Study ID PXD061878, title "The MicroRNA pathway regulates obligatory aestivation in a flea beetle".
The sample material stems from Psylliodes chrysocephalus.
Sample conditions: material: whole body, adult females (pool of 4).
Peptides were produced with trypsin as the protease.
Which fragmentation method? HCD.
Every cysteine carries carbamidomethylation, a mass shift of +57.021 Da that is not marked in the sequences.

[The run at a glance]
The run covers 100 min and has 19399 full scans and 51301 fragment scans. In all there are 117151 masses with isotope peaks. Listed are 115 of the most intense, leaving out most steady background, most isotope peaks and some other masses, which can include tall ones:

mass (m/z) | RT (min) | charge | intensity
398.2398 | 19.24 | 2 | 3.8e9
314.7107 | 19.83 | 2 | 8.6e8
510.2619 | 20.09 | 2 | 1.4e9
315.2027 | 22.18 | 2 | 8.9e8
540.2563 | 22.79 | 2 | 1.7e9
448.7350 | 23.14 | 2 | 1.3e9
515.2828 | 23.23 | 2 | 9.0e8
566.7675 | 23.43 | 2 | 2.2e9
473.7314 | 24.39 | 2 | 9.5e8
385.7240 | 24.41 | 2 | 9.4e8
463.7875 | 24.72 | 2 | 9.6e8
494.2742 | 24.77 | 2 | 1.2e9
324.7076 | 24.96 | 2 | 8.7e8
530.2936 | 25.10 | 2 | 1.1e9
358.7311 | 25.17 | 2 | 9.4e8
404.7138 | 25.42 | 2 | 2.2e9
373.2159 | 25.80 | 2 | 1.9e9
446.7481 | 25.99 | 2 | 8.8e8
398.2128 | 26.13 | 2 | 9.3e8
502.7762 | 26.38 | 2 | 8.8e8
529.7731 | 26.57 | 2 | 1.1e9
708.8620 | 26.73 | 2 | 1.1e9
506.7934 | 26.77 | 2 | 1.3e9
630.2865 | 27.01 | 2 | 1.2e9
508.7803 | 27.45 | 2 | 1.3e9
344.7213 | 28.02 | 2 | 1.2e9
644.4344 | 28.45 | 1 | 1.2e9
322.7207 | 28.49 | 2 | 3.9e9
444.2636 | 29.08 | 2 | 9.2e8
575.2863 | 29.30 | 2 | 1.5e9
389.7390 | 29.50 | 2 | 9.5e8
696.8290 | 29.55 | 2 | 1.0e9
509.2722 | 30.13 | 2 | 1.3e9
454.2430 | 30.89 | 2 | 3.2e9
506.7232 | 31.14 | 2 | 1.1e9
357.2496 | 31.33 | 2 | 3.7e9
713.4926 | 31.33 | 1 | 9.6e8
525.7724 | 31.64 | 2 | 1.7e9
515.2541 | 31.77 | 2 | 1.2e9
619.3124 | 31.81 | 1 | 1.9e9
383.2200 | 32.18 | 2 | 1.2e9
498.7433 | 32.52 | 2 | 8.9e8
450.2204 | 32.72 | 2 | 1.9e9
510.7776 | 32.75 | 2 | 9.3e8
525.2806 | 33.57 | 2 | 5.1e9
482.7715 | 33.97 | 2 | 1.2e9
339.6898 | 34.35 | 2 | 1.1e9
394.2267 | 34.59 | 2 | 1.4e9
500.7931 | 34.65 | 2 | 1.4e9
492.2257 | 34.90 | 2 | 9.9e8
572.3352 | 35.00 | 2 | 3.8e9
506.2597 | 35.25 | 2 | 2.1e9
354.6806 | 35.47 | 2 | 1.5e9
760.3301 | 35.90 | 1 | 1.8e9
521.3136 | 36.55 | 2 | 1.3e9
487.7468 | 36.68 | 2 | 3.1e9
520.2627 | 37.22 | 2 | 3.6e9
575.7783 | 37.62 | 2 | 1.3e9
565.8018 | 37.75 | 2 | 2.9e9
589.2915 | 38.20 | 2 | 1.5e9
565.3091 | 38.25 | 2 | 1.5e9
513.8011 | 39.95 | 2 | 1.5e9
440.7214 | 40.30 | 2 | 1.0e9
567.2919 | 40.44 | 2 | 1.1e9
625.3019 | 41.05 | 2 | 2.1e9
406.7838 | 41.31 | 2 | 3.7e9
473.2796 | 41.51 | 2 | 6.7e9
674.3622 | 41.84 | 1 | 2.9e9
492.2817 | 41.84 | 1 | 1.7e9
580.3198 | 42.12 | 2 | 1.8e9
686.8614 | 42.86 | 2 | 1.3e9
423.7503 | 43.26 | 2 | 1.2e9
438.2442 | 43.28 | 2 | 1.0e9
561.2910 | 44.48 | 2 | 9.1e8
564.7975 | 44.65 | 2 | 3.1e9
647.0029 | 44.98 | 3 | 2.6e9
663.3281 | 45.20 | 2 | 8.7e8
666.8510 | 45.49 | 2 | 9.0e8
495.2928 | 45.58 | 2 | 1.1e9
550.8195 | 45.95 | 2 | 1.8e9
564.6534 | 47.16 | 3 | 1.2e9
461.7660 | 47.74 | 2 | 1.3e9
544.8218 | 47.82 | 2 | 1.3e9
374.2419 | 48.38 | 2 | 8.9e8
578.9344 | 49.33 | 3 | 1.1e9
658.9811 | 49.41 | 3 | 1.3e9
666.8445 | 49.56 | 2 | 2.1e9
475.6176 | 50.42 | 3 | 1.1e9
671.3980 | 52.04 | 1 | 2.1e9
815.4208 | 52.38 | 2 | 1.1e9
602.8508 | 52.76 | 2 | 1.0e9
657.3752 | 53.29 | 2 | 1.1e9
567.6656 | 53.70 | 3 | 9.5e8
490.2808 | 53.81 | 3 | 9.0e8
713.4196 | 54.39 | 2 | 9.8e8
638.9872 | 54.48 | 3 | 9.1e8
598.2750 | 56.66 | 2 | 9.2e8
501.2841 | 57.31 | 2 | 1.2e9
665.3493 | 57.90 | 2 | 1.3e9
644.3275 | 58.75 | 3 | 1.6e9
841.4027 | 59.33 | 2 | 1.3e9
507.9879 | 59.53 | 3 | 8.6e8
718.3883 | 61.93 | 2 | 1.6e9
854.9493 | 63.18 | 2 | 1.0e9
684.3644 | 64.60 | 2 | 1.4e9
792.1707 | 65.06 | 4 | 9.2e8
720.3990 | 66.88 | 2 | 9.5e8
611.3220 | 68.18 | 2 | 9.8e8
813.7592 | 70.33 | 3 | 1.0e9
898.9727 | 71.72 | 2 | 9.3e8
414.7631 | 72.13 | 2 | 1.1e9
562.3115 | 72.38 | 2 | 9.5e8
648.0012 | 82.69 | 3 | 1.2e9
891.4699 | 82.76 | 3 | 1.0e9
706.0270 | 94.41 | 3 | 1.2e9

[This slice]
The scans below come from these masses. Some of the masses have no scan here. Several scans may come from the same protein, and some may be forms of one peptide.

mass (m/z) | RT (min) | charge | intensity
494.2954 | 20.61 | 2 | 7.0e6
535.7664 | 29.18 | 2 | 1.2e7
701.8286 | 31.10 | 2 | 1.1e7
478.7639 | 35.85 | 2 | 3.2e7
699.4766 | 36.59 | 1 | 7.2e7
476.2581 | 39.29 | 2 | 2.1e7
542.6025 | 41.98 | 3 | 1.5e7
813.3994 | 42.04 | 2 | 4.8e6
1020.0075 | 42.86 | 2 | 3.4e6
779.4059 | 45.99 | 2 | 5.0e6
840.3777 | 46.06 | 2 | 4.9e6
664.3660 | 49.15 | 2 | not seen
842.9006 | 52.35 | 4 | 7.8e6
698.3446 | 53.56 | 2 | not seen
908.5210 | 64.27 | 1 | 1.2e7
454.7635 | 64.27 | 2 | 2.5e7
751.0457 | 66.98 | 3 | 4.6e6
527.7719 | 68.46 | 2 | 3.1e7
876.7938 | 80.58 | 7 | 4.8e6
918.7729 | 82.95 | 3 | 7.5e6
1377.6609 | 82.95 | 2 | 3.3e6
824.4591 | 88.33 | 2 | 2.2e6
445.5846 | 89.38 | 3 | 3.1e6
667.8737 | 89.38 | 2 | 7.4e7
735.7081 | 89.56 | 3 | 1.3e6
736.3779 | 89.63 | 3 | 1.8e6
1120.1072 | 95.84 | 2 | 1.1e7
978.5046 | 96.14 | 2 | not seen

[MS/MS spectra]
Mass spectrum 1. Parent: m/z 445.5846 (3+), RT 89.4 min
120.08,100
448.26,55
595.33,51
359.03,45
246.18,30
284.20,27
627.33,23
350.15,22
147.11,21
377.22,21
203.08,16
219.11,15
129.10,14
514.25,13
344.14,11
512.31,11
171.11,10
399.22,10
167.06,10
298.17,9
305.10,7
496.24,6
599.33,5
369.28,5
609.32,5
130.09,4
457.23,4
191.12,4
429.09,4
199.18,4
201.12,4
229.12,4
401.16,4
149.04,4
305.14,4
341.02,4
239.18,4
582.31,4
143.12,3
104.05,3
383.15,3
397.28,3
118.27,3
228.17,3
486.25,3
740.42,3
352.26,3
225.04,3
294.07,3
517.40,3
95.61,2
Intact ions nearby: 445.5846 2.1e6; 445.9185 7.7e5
Fragment ions: y1+ (147.11), y2+ (246.18), y3+ (377.22), y4+ (448.26), y5+ (595.33), y5++ (298.17), b2+ (171.11), b3+ (284.20), b4+ (397.28), b5+ (512.31), b6+ (627.33), b7+ (740.42), y1-H2O+ (129.10), y1-NH3+ (130.09), y2-H2O+ (228.17), b6-H2O+ (609.32), a2+ (143.12), internal FA-CO (191.12), internal LD-CO (201.12), internal AM (203.08), internal FA (219.11), internal LD (229.12), internal LDD (344.14), internal FAM (350.15), internal GLLD (399.22), internal LLDD (457.23), Imm-M (104.05), Imm-F (120.08)
Proposed peptide: LGLLDDLFAMVK
ID confidence: secure

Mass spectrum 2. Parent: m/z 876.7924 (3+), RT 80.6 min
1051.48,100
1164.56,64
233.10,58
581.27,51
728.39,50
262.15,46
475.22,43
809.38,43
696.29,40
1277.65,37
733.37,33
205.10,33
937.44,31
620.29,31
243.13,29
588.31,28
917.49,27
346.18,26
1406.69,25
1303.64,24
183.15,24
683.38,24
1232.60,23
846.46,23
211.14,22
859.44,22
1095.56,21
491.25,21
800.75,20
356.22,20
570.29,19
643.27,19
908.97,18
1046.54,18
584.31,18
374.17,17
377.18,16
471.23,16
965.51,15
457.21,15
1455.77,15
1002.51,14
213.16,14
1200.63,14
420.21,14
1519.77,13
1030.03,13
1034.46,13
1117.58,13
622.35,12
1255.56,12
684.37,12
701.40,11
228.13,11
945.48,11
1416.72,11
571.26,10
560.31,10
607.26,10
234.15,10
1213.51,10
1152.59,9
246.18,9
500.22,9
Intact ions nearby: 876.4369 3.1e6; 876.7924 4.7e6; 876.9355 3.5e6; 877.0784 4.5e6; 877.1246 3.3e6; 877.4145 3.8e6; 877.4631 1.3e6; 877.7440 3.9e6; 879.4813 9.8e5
Fragment ions: y2+ (246.18), y10+ (1002.51), y12++ (622.35), y14+ (1455.77), y14++ (728.39), y16++ (859.44), y17++ (908.97), y18++ (965.51), y19++ (1030.03), y20++ (1095.56), y22++ (1200.63), y22+++ (800.75), b3+ (228.13)
Proposed peptide: AGVPLMELVFDPDLKDGEEAAALVK via the M+1 peak
ID confidence: probable

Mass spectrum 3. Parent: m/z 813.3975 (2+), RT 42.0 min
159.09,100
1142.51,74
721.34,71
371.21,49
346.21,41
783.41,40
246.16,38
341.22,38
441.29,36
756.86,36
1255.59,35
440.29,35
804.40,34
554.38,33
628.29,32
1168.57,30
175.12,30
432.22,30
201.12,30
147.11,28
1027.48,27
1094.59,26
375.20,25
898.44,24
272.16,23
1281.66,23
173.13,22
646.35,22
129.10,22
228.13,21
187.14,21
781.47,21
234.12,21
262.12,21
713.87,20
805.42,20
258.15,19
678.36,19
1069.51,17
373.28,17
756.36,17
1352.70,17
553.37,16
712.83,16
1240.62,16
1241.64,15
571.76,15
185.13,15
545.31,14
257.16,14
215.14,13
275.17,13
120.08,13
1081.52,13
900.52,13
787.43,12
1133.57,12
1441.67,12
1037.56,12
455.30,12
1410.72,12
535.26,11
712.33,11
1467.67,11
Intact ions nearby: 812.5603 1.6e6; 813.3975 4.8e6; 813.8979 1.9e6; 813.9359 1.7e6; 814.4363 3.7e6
Fragment ions: y1+ (175.12), y2+ (246.16), y3+ (375.20), y4+ (432.22), y5+ (545.31), y6+ (646.35), y7+ (783.41), y8+ (898.44), y9+ (1027.48), y10+ (1142.51), y10++ (571.76), y11+ (1255.59), y11++ (628.29), y12+ (1441.67), y12++ (721.34), y13++ (756.86), b2+ (185.13), b3+ (371.21), y12-H2O++ (712.33), y12-NH3++ (712.83), precursor-H2O++ (804.40), internal TI-CO (187.14), internal TI (215.14), Imm-W (159.09)
Proposed peptide: LAWLDEDHTIGEAR
ID confidence: secure
Likely also present: SLANFGHLNDVIAQK (2+, m/z 813.93): y1+ (147.11), b2+ (201.12), b3+ (272.16), y2+ (275.17), y3+ (346.21), y7+ (787.43), y8+ (900.52), b10+ (1069.51), y10+ (1094.59), b11+ (1168.57), b12+ (1281.66), b13+ (1352.70)

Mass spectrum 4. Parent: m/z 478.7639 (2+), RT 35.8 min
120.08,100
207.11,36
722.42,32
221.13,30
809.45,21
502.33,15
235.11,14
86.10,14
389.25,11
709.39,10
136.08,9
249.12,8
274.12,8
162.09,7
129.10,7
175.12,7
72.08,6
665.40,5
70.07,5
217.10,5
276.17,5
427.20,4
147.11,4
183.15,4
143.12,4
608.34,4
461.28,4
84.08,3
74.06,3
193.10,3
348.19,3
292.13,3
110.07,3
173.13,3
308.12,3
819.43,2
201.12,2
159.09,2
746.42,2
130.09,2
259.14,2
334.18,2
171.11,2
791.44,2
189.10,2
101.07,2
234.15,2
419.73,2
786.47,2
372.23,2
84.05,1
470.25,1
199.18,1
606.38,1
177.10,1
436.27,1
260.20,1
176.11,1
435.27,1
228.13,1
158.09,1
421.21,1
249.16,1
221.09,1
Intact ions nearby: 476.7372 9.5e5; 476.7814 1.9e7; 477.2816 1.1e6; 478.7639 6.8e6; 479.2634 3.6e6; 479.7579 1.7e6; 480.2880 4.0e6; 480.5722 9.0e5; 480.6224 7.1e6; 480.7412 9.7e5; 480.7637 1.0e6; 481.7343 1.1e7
Fragment ions: y1+ (175.12), y2+ (276.17), y3+ (389.25), y4+ (502.33), y5+ (665.40), y6+ (722.42), y7+ (809.45), b2+ (235.11), b3+ (292.13), y1-NH3+ (158.09), y2-NH3+ (259.14), y3-NH3+ (372.23), y7-H2O+ (791.44), b2-H2O+ (217.10), b3-H2O+ (274.12), a2+ (207.11), precursor-NH3++ (470.25), internal GY-CO (193.10), internal GY (221.09), internal SGY (308.12), internal GYL (334.18), internal SGYL (421.21), Imm-T (74.06), Imm-L/I (86.10), Imm-F (120.08), Imm-Y (136.08)
Proposed peptide: FSGYLLTR
ID confidence: secure

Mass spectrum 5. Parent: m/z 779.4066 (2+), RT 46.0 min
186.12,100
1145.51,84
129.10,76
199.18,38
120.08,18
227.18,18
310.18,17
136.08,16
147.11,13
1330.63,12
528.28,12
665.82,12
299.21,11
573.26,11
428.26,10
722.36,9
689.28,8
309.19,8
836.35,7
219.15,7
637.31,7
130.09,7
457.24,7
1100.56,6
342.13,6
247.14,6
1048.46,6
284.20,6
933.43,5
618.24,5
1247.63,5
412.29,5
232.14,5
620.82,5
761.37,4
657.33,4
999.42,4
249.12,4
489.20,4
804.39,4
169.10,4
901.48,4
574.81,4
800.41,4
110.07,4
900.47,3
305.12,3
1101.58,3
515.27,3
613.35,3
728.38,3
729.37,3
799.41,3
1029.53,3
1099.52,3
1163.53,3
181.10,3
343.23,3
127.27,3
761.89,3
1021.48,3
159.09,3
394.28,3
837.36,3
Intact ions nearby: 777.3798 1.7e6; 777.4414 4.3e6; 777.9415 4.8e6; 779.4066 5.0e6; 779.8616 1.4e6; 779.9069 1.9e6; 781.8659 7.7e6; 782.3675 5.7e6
Fragment ions: y1+ (147.11), y2+ (310.18), y3+ (457.24), y4+ (528.28), y5+ (657.33), y6+ (804.39), y7+ (933.43), y8+ (1048.46), y9+ (1145.51), y9++ (573.26), y10++ (637.31), y11+ (1330.63), y11++ (665.82), y12++ (722.36), b2+ (227.18), b3+ (284.20), b4+ (412.29), b9+ (1029.53), b9++ (515.27), b10+ (1100.56), b11+ (1247.63), y1-H2O+ (129.10), y1-NH3+ (130.09), b4-H2O+ (394.28), a2+ (199.18), internal GK (186.12), internal LGK (299.21), internal PDE (342.13), internal PDEFE (618.24), internal PDEFEA (689.28), Imm-F (120.08), Imm-Y (136.08)
Proposed peptide: LLGKPDEFEAFYK via the M+1 peak
ID confidence: secure

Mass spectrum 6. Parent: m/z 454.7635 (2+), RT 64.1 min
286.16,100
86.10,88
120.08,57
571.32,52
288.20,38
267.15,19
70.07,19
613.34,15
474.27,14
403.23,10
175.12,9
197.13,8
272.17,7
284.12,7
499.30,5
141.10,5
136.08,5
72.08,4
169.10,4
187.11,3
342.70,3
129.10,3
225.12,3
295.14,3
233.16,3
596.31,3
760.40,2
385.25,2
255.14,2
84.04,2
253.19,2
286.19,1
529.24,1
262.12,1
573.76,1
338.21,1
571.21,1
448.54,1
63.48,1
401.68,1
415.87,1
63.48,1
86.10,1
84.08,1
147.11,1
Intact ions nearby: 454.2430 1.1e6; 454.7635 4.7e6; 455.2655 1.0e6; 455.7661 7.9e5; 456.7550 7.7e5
Fragment ions: y1+ (175.12), y2+ (288.20), y3+ (403.23), y4+ (474.27), y5+ (571.32), y5++ (286.16), y6++ (342.70), b2+ (225.12), b3+ (338.21), a1+ (84.04), a2+ (197.13), internal PA-CO (141.10), internal PA (169.10), internal PAD (284.12), Imm-P (70.07), Imm-L/I (86.10)
Proposed peptide: (-17.03)-QILPADLR
ID confidence: secure

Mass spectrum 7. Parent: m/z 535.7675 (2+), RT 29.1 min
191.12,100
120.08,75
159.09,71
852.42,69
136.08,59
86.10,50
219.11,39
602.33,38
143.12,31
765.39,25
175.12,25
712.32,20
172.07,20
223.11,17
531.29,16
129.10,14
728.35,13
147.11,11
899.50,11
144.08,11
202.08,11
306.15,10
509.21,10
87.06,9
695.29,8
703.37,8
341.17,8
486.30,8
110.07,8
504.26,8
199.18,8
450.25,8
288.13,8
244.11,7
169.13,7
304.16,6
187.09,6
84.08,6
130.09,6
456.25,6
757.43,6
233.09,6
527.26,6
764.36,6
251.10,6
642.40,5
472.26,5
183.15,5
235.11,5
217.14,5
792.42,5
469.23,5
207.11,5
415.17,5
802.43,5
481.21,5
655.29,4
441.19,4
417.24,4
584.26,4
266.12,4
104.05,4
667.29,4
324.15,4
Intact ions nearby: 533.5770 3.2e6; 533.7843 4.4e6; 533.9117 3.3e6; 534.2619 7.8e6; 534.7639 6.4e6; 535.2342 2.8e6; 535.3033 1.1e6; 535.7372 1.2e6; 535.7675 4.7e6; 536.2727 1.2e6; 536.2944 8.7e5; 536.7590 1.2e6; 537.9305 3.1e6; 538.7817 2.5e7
Fragment ions: y1+ (175.12), y2+ (304.16), y3+ (417.24), y4+ (531.29), y5+ (602.33), y6+ (765.39), y7+ (852.42), b2+ (219.11), b3+ (306.15), b3-H2O+ (288.13), a2+ (191.12), precursor-NH3++ (527.26), internal FS-CO (207.11), internal SY-CO (223.11), internal SY-H2O (233.09), internal FS (235.11), internal SY (251.10), Imm-L/I (86.10), Imm-N (87.06), Imm-F (120.08), Imm-Y (136.08)
Proposed peptide: AFSYANIER
ID confidence: secure

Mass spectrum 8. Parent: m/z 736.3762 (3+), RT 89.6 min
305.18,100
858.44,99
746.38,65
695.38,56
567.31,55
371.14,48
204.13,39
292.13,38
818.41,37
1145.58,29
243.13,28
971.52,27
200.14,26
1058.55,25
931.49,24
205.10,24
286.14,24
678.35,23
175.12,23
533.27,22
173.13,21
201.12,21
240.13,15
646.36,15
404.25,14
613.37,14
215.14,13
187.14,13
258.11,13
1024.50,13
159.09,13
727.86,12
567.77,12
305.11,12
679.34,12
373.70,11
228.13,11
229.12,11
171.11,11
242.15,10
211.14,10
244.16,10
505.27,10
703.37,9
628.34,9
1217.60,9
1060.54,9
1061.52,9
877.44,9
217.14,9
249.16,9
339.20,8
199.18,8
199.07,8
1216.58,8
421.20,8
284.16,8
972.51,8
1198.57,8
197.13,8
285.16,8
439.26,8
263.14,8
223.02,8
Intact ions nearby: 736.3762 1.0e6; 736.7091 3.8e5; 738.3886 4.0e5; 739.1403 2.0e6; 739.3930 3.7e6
Fragment ions: y2+ (204.13), y3+ (305.18), y4+ (404.25), y5+ (567.31), y5++ (284.16), y6+ (695.38), y7+ (858.44), y8+ (971.52), y9+ (1058.55), y10+ (1145.58), b2+ (205.10), b6+ (533.27), b7+ (646.36), b8+ (703.37), b9+ (818.41), b10+ (931.49), b11+ (1060.54), y6-NH3+ (678.35), y7-NH3++ (421.20), b7-H2O+ (628.34), b13-H2O+ (1216.58), internal GL (171.11), internal SL-CO (173.13), internal SL (201.12), internal LE-CO (215.14), internal DL (229.12), internal LE (243.13), internal YV (263.14), internal LGD (286.14), internal YQ (292.13)
Proposed peptide: FGASGLLGDLESSLYQYVTGK via the M+2 peak
ID confidence: secure

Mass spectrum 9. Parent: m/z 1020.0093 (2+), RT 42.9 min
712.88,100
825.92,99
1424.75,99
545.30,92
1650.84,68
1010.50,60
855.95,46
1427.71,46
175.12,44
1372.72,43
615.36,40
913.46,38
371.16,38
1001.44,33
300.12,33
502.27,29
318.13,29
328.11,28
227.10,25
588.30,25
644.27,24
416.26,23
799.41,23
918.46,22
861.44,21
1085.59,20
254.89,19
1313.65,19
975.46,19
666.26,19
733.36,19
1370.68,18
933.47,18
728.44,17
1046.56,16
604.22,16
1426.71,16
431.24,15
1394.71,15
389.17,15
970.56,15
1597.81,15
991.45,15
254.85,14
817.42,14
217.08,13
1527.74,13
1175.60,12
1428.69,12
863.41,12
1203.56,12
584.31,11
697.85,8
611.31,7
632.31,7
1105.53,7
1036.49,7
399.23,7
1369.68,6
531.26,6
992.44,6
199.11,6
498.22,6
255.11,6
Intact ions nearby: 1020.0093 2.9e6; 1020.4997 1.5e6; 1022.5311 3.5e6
Fragment ions: y1+ (175.12), y3+ (431.24), y4+ (502.27), y5+ (615.36), y6+ (728.44), y8+ (970.56), y9+ (1085.59), y12+ (1424.75), y12++ (712.88), y14+ (1650.84), y14++ (825.92), y15++ (861.44), b2+ (217.08), b3+ (318.13), b4+ (389.17), b3-H2O+ (300.12), b4-H2O+ (371.16), internal PE-CO (199.11), internal PE (227.10)
Proposed peptide: TDTAPEPNQDELILAQQR
ID confidence: secure

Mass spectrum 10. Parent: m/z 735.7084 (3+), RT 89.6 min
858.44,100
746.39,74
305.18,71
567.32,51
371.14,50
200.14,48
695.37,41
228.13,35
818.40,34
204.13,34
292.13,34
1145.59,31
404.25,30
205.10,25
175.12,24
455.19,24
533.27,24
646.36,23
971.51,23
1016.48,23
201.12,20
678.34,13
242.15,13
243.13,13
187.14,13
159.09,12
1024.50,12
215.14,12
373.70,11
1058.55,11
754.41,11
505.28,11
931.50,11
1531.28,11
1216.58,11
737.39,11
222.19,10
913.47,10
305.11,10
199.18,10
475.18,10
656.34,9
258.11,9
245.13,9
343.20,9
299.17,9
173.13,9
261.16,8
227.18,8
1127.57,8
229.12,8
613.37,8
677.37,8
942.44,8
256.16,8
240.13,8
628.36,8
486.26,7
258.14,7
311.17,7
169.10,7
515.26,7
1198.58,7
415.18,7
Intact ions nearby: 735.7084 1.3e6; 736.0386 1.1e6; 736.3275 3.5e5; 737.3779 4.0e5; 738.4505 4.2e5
Fragment ions: y2+ (204.13), y3+ (305.18), y4+ (404.25), y5+ (567.32), y6+ (695.37), y7+ (858.44), y8+ (971.51), y8++ (486.26), y9+ (1058.55), y10+ (1145.59), b2+ (205.10), b6+ (533.27), b7+ (646.36), b9+ (818.40), b10+ (931.50), y6-H2O+ (677.37), y6-NH3+ (678.34), y10-H2O+ (1127.57), b6-H2O+ (515.26), b10-H2O+ (913.47), b13-H2O+ (1216.58), a6+ (505.28), internal SL-CO (173.13), internal LL-CO (199.18), internal SL (201.12), internal LE-CO (215.14), internal LL (227.18), internal DL (229.12), internal SGL-H2O (240.13), internal LE (243.13), internal SGL (258.14), internal YQ (292.13), internal GDLE (415.18), internal YQY (455.19)
Proposed peptide: FGASGLLGDLESSLYQYVTGK
ID confidence: secure

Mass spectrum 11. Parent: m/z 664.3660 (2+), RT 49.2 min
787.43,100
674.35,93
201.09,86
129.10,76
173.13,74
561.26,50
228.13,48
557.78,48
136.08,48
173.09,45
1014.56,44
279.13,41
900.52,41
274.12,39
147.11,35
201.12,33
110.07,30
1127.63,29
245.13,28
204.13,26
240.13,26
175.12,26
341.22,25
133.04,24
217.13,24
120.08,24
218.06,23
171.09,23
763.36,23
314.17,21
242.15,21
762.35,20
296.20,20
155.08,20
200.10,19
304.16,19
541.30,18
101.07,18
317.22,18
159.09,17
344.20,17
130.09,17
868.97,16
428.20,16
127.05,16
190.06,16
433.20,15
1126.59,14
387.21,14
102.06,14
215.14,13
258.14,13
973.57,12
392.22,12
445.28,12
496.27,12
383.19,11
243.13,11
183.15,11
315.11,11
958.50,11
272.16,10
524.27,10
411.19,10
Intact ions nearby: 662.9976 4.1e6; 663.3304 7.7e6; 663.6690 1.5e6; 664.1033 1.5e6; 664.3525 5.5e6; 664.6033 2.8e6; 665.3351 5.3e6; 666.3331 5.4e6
Fragment ions: y1+ (175.12), y2+ (304.16), y3+ (433.20), y4+ (561.26), y5+ (674.35), y6+ (787.43), y7+ (900.52), y8+ (1014.56), y9+ (1127.63), b2+ (201.09), b3+ (314.17), b5+ (541.30), b4-NH3+ (411.19), b5-NH3+ (524.27), a2+ (173.09), internal LNL (341.22), Imm-Q (101.07), Imm-E (102.06)
Proposed peptide: AELNLLLQEER
ID confidence: secure

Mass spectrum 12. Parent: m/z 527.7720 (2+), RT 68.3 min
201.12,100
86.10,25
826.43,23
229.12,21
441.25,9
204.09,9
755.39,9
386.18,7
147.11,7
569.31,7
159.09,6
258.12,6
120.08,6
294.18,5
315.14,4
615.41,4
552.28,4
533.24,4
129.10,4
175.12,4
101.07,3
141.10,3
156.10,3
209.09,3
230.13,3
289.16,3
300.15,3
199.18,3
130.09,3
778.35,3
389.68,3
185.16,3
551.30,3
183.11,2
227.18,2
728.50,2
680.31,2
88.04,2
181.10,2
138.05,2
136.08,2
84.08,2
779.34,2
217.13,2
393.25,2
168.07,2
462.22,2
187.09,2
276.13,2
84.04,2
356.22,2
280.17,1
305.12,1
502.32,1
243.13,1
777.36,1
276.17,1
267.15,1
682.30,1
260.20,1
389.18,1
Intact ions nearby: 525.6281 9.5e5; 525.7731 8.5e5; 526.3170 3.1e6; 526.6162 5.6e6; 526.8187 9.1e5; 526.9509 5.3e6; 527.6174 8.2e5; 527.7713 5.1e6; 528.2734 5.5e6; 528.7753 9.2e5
Fragment ions: y1+ (147.11), y2+ (294.18), y3+ (441.25), y4+ (569.31), y5+ (755.39), y6+ (826.43), b2+ (229.12), b3+ (300.15), y1-H2O+ (129.10), y1-NH3+ (130.09), y2-H2O+ (276.17), y4-H2O+ (551.30), y4-NH3+ (552.28), a1+ (88.04), a2+ (201.12), internal AW-CO (230.13), internal AW (258.12), internal QF (276.13), internal WQ (315.14), internal AWQ (386.18), internal WQF (462.22), Imm-Q-NH3 (84.04), Imm-K-NH3 (84.08), Imm-L/I (86.10), Imm-Q (101.07), Imm-F (120.08), Imm-W (159.09)
Proposed peptide: DIAWQFFK
ID confidence: secure

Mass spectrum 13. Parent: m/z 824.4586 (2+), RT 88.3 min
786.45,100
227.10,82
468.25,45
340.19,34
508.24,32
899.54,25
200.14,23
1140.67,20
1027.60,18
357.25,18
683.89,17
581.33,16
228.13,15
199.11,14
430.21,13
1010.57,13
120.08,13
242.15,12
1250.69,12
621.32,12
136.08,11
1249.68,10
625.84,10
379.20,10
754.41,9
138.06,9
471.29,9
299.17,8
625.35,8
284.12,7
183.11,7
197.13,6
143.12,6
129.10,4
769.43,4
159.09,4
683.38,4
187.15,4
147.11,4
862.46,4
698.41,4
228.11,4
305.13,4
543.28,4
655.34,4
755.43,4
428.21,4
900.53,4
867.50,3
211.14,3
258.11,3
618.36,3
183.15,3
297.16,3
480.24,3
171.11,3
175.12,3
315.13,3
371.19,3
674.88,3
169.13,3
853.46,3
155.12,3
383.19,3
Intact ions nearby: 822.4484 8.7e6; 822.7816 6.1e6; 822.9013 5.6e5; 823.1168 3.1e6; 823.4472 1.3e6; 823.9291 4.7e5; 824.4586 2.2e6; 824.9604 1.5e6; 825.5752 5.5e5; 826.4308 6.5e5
Fragment ions: y1+ (147.11), y3+ (357.25), y4+ (471.29), y5+ (618.36), y7+ (786.45), y8+ (899.54), y9+ (1027.60), y10+ (1140.67), y12++ (683.89), b4+ (379.20), b5+ (508.24), b6+ (621.32), b8+ (862.46), y1-H2O+ (129.10), y7-NH3+ (769.43), y9-NH3+ (1010.57), y12-H2O++ (674.88), a5+ (480.24), internal GI-CO (143.12), internal GI (171.11), internal IP-CO (183.15), internal PE-CO (199.11), internal IP (211.14), internal PE (227.10), internal LQ (242.15), internal IPE (340.19), internal ELQ (371.19), internal PAFN (430.21), internal PELQ (468.25), internal PELQI (581.33), Imm-F (120.08)
Proposed peptide: (-17.03)-QGIPELQIPAFNPLK
ID confidence: secure
Likely also present: NIAENLVEDGATLQM(+15.99)GIGSIPDAVLAALTNHK (4+, m/z 823.68): b2+ (228.13), b3+ (299.17), b4+ (428.21), b6+ (655.34), y6+ (683.38), b7+ (754.41), y8+ (867.50), y12+ (1249.68)

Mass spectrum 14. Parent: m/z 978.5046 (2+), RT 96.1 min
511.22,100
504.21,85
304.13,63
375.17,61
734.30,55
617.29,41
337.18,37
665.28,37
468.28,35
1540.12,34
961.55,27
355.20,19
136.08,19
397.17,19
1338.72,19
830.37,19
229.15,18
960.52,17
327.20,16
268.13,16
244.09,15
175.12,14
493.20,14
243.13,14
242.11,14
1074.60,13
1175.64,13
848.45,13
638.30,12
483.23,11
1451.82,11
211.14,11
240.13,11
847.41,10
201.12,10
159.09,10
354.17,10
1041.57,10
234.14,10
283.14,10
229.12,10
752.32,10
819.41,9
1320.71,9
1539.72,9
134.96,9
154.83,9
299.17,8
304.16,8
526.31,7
Fragment ions: no ion series assigned
Proposed peptide: none found

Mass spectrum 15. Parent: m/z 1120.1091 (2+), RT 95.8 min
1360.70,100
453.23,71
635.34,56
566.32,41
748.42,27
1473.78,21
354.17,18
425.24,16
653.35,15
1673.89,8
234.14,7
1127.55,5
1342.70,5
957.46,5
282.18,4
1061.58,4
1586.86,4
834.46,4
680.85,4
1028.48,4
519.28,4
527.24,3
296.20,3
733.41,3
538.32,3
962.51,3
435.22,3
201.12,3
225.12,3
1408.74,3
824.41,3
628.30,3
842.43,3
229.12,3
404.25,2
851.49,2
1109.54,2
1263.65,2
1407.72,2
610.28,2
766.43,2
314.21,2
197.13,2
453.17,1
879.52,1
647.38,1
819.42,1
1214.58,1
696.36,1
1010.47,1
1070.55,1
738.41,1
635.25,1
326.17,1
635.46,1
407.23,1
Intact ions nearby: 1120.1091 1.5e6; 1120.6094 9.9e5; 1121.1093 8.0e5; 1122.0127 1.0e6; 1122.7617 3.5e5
Fragment ions: no ion series assigned
Proposed peptide: unassigned

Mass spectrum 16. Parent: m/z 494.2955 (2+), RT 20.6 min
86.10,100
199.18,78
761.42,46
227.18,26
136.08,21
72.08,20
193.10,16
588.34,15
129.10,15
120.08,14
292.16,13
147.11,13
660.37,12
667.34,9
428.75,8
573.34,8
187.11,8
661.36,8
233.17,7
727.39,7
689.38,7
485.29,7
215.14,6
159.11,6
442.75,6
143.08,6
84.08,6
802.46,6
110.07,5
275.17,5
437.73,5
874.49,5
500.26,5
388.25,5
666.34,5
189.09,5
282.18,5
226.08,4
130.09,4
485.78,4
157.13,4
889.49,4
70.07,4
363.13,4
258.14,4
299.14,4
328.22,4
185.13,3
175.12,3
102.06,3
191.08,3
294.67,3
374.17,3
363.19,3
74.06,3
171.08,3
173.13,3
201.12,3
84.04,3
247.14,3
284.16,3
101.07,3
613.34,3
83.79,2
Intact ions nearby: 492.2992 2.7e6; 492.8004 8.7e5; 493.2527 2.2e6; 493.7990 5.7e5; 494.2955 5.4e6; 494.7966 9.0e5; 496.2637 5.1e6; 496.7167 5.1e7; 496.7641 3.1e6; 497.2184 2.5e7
Fragment ions: y1+ (147.11), y2+ (275.17), y3+ (388.25), y5+ (573.34), y6+ (660.37), y7+ (761.42), b2+ (227.18), b3+ (328.22), y1-H2O+ (129.10), y1-NH3+ (130.09), y2-NH3+ (258.14), y8-H2O++ (428.75), a2+ (199.18), precursor-H2O++ (485.29), precursor-NH3++ (485.78), internal TS-H2O (171.08), internal TS (189.09), internal LT (215.14), internal TSGQ (374.17), Imm-T (74.06), Imm-Q-NH3 (84.04), Imm-K-NH3 (84.08), Imm-L/I (86.10), Imm-Q (101.07)
Proposed peptide: LLTSGQLQK
ID confidence: secure

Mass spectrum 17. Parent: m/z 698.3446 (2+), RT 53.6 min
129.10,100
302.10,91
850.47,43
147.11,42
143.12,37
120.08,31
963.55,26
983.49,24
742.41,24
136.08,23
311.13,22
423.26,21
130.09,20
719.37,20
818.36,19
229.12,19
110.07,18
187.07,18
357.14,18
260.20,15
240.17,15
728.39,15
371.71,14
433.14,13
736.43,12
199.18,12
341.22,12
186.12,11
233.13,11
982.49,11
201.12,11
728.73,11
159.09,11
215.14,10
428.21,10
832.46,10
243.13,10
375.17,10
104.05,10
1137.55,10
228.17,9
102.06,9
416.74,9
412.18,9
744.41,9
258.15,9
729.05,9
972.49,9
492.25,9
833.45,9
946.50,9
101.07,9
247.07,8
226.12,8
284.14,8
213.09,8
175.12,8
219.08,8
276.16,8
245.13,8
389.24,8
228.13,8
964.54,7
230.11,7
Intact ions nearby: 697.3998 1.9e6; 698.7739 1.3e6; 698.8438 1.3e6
Fragment ions: y1+ (147.11), y2+ (260.20), y3+ (423.26), y6+ (736.43), y7+ (850.47), y8+ (963.55), b2+ (187.07), b3+ (302.10), b4+ (433.14), y1-H2O+ (129.10), y1-NH3+ (130.09), y7-H2O+ (832.46), y7-NH3+ (833.45), internal INAE (428.21), Imm-E (102.06), Imm-M (104.05), Imm-Y (136.08)
Proposed peptide: ADDMINAEIYLK
ID confidence: secure

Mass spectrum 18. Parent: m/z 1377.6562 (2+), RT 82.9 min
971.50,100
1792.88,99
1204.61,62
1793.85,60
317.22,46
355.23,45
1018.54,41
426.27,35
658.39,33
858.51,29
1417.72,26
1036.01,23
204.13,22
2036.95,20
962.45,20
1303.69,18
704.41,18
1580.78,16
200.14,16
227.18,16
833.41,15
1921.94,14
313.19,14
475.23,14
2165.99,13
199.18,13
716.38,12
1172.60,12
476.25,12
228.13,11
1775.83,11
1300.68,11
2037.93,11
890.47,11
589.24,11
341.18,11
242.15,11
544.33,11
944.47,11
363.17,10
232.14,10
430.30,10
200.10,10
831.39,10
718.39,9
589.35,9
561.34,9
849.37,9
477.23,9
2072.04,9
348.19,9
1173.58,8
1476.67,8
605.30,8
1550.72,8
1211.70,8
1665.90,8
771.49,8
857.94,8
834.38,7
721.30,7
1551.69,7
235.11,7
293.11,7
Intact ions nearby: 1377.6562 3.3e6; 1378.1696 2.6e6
Fragment ions: y2+ (204.13), y3+ (317.22), y4+ (430.30), y6+ (658.39), y8+ (858.51), y9+ (1018.54), y10+ (1204.61), y11+ (1303.69), y12+ (1417.72), y13+ (1580.78), y15+ (1792.88), y16+ (1921.94), y17+ (2036.95), y18+ (2165.99), b2+ (227.18), b3+ (355.23), b4+ (426.27), b6+ (718.39), b7+ (833.41), b8+ (962.45), b13+ (1550.72), y15-NH3+ (1775.83), a2+ (199.18), internal QA (200.10), internal IN-CO (200.14), internal IN (228.13), internal AY (235.11), internal LQ (242.15), internal YE (293.11), internal LQA (313.19), internal QAY (363.17), internal LQAY (476.25)
Proposed peptide: LLQAYEDEPDYNVWCSINNILGK
ID confidence: secure

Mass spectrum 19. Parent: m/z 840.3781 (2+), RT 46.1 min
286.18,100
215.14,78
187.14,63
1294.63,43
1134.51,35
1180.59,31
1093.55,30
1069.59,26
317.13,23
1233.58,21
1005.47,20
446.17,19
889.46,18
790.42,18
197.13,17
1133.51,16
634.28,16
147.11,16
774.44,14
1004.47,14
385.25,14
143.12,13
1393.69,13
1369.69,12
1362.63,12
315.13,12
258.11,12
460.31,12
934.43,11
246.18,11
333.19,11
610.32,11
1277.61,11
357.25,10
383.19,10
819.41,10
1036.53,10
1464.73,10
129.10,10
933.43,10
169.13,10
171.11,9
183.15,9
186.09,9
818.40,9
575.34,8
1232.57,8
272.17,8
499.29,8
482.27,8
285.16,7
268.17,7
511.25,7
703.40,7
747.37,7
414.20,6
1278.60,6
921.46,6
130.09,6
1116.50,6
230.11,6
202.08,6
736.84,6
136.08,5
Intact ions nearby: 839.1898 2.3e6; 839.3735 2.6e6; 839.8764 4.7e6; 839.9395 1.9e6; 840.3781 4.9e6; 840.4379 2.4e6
Fragment ions: y1+ (147.11), y2+ (333.19), y5+ (634.28), y6+ (747.37), y7+ (818.40), y8+ (933.43), y9+ (1004.47), y10+ (1133.51), y11+ (1232.57), b3+ (317.13), b4+ (446.17), y1-H2O+ (129.10), y1-NH3+ (130.09), y7+ isotope (819.41), y8+ isotope (934.43), y9+ isotope (1005.47), y10+ isotope (1134.51), y11+ isotope (1233.58)
Proposed peptide: MGQEVEADALGDEWK via the M+2 peak
ID confidence: secure

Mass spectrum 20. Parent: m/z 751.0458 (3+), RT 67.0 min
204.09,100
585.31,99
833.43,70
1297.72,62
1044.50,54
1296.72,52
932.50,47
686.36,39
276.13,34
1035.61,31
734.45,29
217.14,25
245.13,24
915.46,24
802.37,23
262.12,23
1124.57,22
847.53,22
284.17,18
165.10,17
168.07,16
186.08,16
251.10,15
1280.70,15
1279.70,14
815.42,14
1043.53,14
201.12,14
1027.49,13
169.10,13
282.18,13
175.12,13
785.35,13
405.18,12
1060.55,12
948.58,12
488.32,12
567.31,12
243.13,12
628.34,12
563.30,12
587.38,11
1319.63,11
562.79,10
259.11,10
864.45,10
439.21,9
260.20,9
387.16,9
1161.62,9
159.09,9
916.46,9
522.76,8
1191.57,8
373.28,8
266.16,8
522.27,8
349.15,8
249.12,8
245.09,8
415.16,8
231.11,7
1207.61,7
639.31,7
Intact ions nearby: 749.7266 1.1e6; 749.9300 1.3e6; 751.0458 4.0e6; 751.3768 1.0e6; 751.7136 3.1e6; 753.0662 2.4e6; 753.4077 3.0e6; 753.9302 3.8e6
Fragment ions: y2+ (284.17), y5+ (585.31), y6+ (686.36), y7+ (833.43), y8+ (932.50), y9+ (1060.55), b2+ (169.10), b3+ (282.18), b7+ (639.31), b8+ (802.37), b9+ (915.46), b10+ (1044.50), b11+ (1191.57), b12+ (1319.63), y2-H2O+ (266.16), y7-H2O+ (815.42), y9-NH3+ (1043.53), y9-NH3++ (522.27), b8-NH3+ (785.35), internal EFQ (405.18), internal PGFH (439.21)
Proposed peptide: APLANDGYLEFQVFTPGFHK
ID confidence: secure

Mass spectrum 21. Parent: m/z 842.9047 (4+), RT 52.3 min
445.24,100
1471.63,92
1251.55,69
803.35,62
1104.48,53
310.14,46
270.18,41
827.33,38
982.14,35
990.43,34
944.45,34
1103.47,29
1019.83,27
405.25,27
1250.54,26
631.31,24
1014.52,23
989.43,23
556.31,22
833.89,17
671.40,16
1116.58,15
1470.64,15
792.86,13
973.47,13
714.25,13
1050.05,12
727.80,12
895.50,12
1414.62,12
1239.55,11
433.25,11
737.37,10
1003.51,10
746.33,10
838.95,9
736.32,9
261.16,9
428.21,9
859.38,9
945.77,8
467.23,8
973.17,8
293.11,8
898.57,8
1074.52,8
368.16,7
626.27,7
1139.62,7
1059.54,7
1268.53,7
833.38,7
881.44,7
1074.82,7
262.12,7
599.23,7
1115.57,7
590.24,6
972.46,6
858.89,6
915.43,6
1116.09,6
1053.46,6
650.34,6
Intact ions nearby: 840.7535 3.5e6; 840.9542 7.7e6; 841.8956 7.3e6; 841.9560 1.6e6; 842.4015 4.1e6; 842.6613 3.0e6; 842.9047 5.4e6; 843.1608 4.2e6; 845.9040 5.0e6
Fragment ions: y2+ (310.14), y17++ (1050.05), b5+ (599.23), b6+ (714.25), b7+ (827.33), b12+ (1268.53), b16++ (858.89), b17++ (915.43), b25+++ (944.45), b26+++ (982.14), b27+++ (1019.83), y2-NH3+ (293.11), y7-H2O++ (467.23), b11-H2O++ (590.24), internal TEH (368.16)
Proposed peptide: ACTEHDLPEGSAPTIHLLYRPGHYDILYQ via the M+2 peak
ID confidence: probable

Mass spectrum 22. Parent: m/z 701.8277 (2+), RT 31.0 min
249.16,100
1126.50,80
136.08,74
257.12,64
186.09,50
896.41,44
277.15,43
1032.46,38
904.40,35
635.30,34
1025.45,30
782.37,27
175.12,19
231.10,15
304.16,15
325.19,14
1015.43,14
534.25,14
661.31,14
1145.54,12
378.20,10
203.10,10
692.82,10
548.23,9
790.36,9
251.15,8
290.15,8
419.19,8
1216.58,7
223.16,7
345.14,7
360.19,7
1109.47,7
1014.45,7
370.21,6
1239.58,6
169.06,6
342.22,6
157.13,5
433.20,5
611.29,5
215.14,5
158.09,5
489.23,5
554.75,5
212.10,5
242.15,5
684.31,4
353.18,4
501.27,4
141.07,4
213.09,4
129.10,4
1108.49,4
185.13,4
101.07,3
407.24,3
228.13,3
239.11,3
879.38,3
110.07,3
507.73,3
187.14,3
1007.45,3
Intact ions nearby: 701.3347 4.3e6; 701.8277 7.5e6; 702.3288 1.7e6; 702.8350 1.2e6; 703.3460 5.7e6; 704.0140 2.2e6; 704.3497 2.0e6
Fragment ions: y1+ (175.12), y2+ (304.16), y3+ (433.20), y4+ (534.25), y5+ (635.30), y6+ (782.37), y7+ (896.41), y8+ (1025.45), y9+ (1126.50), y10+ (1239.58), b2+ (277.15), b3+ (378.20), y1-NH3+ (158.09), y7-NH3+ (879.38), y8-H2O+ (1007.45), y9-H2O+ (1108.49), y9-NH3+ (1109.47), y9-H2O++ (554.75), y10-H2O++ (611.29), b3-H2O+ (360.19), b4-H2O+ (489.23), a2+ (249.16), precursor-H2O++ (692.82), internal LT-CO (187.14), internal TT (203.10), internal TE-H2O (213.09), internal LT (215.14), internal TE (231.10), internal TEN (345.14), Imm-Y (136.08)
Proposed peptide: YLTENFTTEER
ID confidence: secure

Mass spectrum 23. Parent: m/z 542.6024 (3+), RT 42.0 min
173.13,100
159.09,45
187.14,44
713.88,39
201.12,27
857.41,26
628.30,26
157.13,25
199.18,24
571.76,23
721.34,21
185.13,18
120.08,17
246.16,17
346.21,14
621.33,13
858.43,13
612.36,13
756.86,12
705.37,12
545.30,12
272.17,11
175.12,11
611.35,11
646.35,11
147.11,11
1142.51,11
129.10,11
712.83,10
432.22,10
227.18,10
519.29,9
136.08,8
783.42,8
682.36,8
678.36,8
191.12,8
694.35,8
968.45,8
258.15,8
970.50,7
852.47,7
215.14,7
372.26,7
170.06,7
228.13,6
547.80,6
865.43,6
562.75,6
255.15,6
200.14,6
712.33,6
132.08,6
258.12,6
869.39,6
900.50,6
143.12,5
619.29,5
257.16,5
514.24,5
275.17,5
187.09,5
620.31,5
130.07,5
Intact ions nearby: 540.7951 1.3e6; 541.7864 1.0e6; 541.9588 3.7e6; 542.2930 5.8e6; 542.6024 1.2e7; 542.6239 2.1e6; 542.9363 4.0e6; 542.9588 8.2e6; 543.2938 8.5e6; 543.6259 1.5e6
The same neutral mass as scan 3, at another charge and at about the same time. Shared peaks include that scan's y4+, y5+, y6+, y10+, y10++, y11++, y12++ and y13++.
Fragment ions: y1+ (175.12), y2+ (246.16), y4+ (432.22), y5+ (545.30), y6+ (646.35), y9++ (514.24), y10+ (1142.51), y10++ (571.76), y11++ (628.30), y12++ (721.34), y13++ (756.86), b2+ (185.13), y10-H2O++ (562.75), y11-H2O++ (619.29), y12-H2O++ (712.33), y12-NH3++ (712.83), a2+ (157.13), Imm-W (159.09)
Proposed peptide: LAWLDEDHTIGEAR
ID confidence: secure

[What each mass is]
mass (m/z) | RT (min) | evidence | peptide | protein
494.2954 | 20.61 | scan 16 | LLTSGQLQK | Ubiquitin thioesterase (A0A9P0GBR0)
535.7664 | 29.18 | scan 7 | AFSYANIER | Ubiquitin thioesterase (A0A9P0GBR0)
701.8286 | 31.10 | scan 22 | YLTENFTTEER | Aminopeptidase (A0A9P0CUU5)
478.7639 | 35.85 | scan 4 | FSGYLLTR | Aminopeptidase (A0A9P0CUU5)
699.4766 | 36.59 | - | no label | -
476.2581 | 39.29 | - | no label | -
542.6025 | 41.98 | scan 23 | LAWLDEDHTIGEAR | Aminopeptidase (A0A9P0CUU5)
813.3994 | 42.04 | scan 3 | LAWLDEDHTIGEAR | Aminopeptidase (A0A9P0CUU5)
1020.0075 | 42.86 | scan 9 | TDTAPEPNQDELILAQQR | Ubiquitin thioesterase (A0A9P0GBR0)
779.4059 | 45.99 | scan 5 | LLGKPDEFEAFYK via the M+1 peak | Ubiquitin thioesterase (A0A9P0GBR0)
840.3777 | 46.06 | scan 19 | MGQEVEADALGDEWK via the M+2 peak | 40S ribosomal protein S6 (A0A9P0GI41)
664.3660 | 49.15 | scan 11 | AELNLLLQEER | ADP-ribosylation factor-like protein 2 (A0A9P0CZP5)
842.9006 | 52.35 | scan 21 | ACTEHDLPEGSAPTIHLLYRPGHYDILYQ via the M+2 peak | Ubiquitin thioesterase (A0A9P0GBR0)
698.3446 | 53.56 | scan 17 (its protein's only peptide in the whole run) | ADDMINAEIYLK | Tetratricopeptide repeat protein 19 homolog, mitochondrial (A0A9P0D0B5) (rests on one peptide)
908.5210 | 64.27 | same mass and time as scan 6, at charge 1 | (-17.03)-QILPADLR | Aminopeptidase (A0A9P0CUU5)
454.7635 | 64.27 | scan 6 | (-17.03)-QILPADLR | Aminopeptidase (A0A9P0CUU5)
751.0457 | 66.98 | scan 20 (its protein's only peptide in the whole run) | APLANDGYLEFQVFTPGFHK | Glutamyl-tRNA(Gln) amidotransferase subunit B, mitochondrial (A0A9P0CET3) (rests on one peptide)
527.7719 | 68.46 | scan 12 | DIAWQFFK | Aminopeptidase (A0A9P0CUU5)
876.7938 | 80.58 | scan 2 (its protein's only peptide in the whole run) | AGVPLMELVFDPDLKDGEEAAALVK via the M+1 peak | Glutamyl-tRNA(Gln) amidotransferase subunit B, mitochondrial (A0A9P0CET3) (rests on one peptide)
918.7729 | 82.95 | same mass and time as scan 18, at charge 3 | LLQAYEDEPDYNVWCSINNILGK | Aminopeptidase (A0A9P0CUU5)
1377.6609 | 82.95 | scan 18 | LLQAYEDEPDYNVWCSINNILGK | Aminopeptidase (A0A9P0CUU5)
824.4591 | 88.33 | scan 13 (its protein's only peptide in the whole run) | (-17.03)-QGIPELQIPAFNPLK | Uncharacterized protein (A0A9P0G6F8) (rests on one peptide)
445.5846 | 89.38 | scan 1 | LGLLDDLFAMVK | Aminopeptidase (A0A9P0CUU5)
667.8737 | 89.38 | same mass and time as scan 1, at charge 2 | LGLLDDLFAMVK | Aminopeptidase (A0A9P0CUU5)
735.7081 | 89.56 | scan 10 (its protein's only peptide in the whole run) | FGASGLLGDLESSLYQYVTGK | Deoxyribose-phosphate aldolase (A0A9P0G7C3) (rests on one peptide)
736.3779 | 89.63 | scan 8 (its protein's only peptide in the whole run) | FGASGLLGDLESSLYQYVTGK via the M+2 peak | Deoxyribose-phosphate aldolase (A0A9P0G7C3) (rests on one peptide)
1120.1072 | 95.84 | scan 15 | no label | -
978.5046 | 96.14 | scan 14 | no label | -

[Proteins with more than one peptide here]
- Scans 1, 3, 4, 6, 12, 18, 22 and 23: 7 peptides of Aminopeptidase (PSYICH_LOCUS6241, A0A9P0CUU5). These scans cover residues 669-680, 692-714, 766-779, 790-797, 877-884, 894-901 and 905-915 of its 963 residues.
- Scans 2 and 20: 2 peptides of Glutamyl-tRNA(Gln) amidotransferase subunit B, mitochondrial (PSYICH_LOCUS42, A0A9P0CET3). These scans cover residues 123-142 and 177-201 of its 515 residues.
- Scans 5, 7, 9, 16 and 21: 5 peptides of Ubiquitin thioesterase (PSYICH_LOCUS5235, A0A9P0GBR0). These scans cover residues 11-28, 87-108, 173-181 and 239-267 of its 267 residues.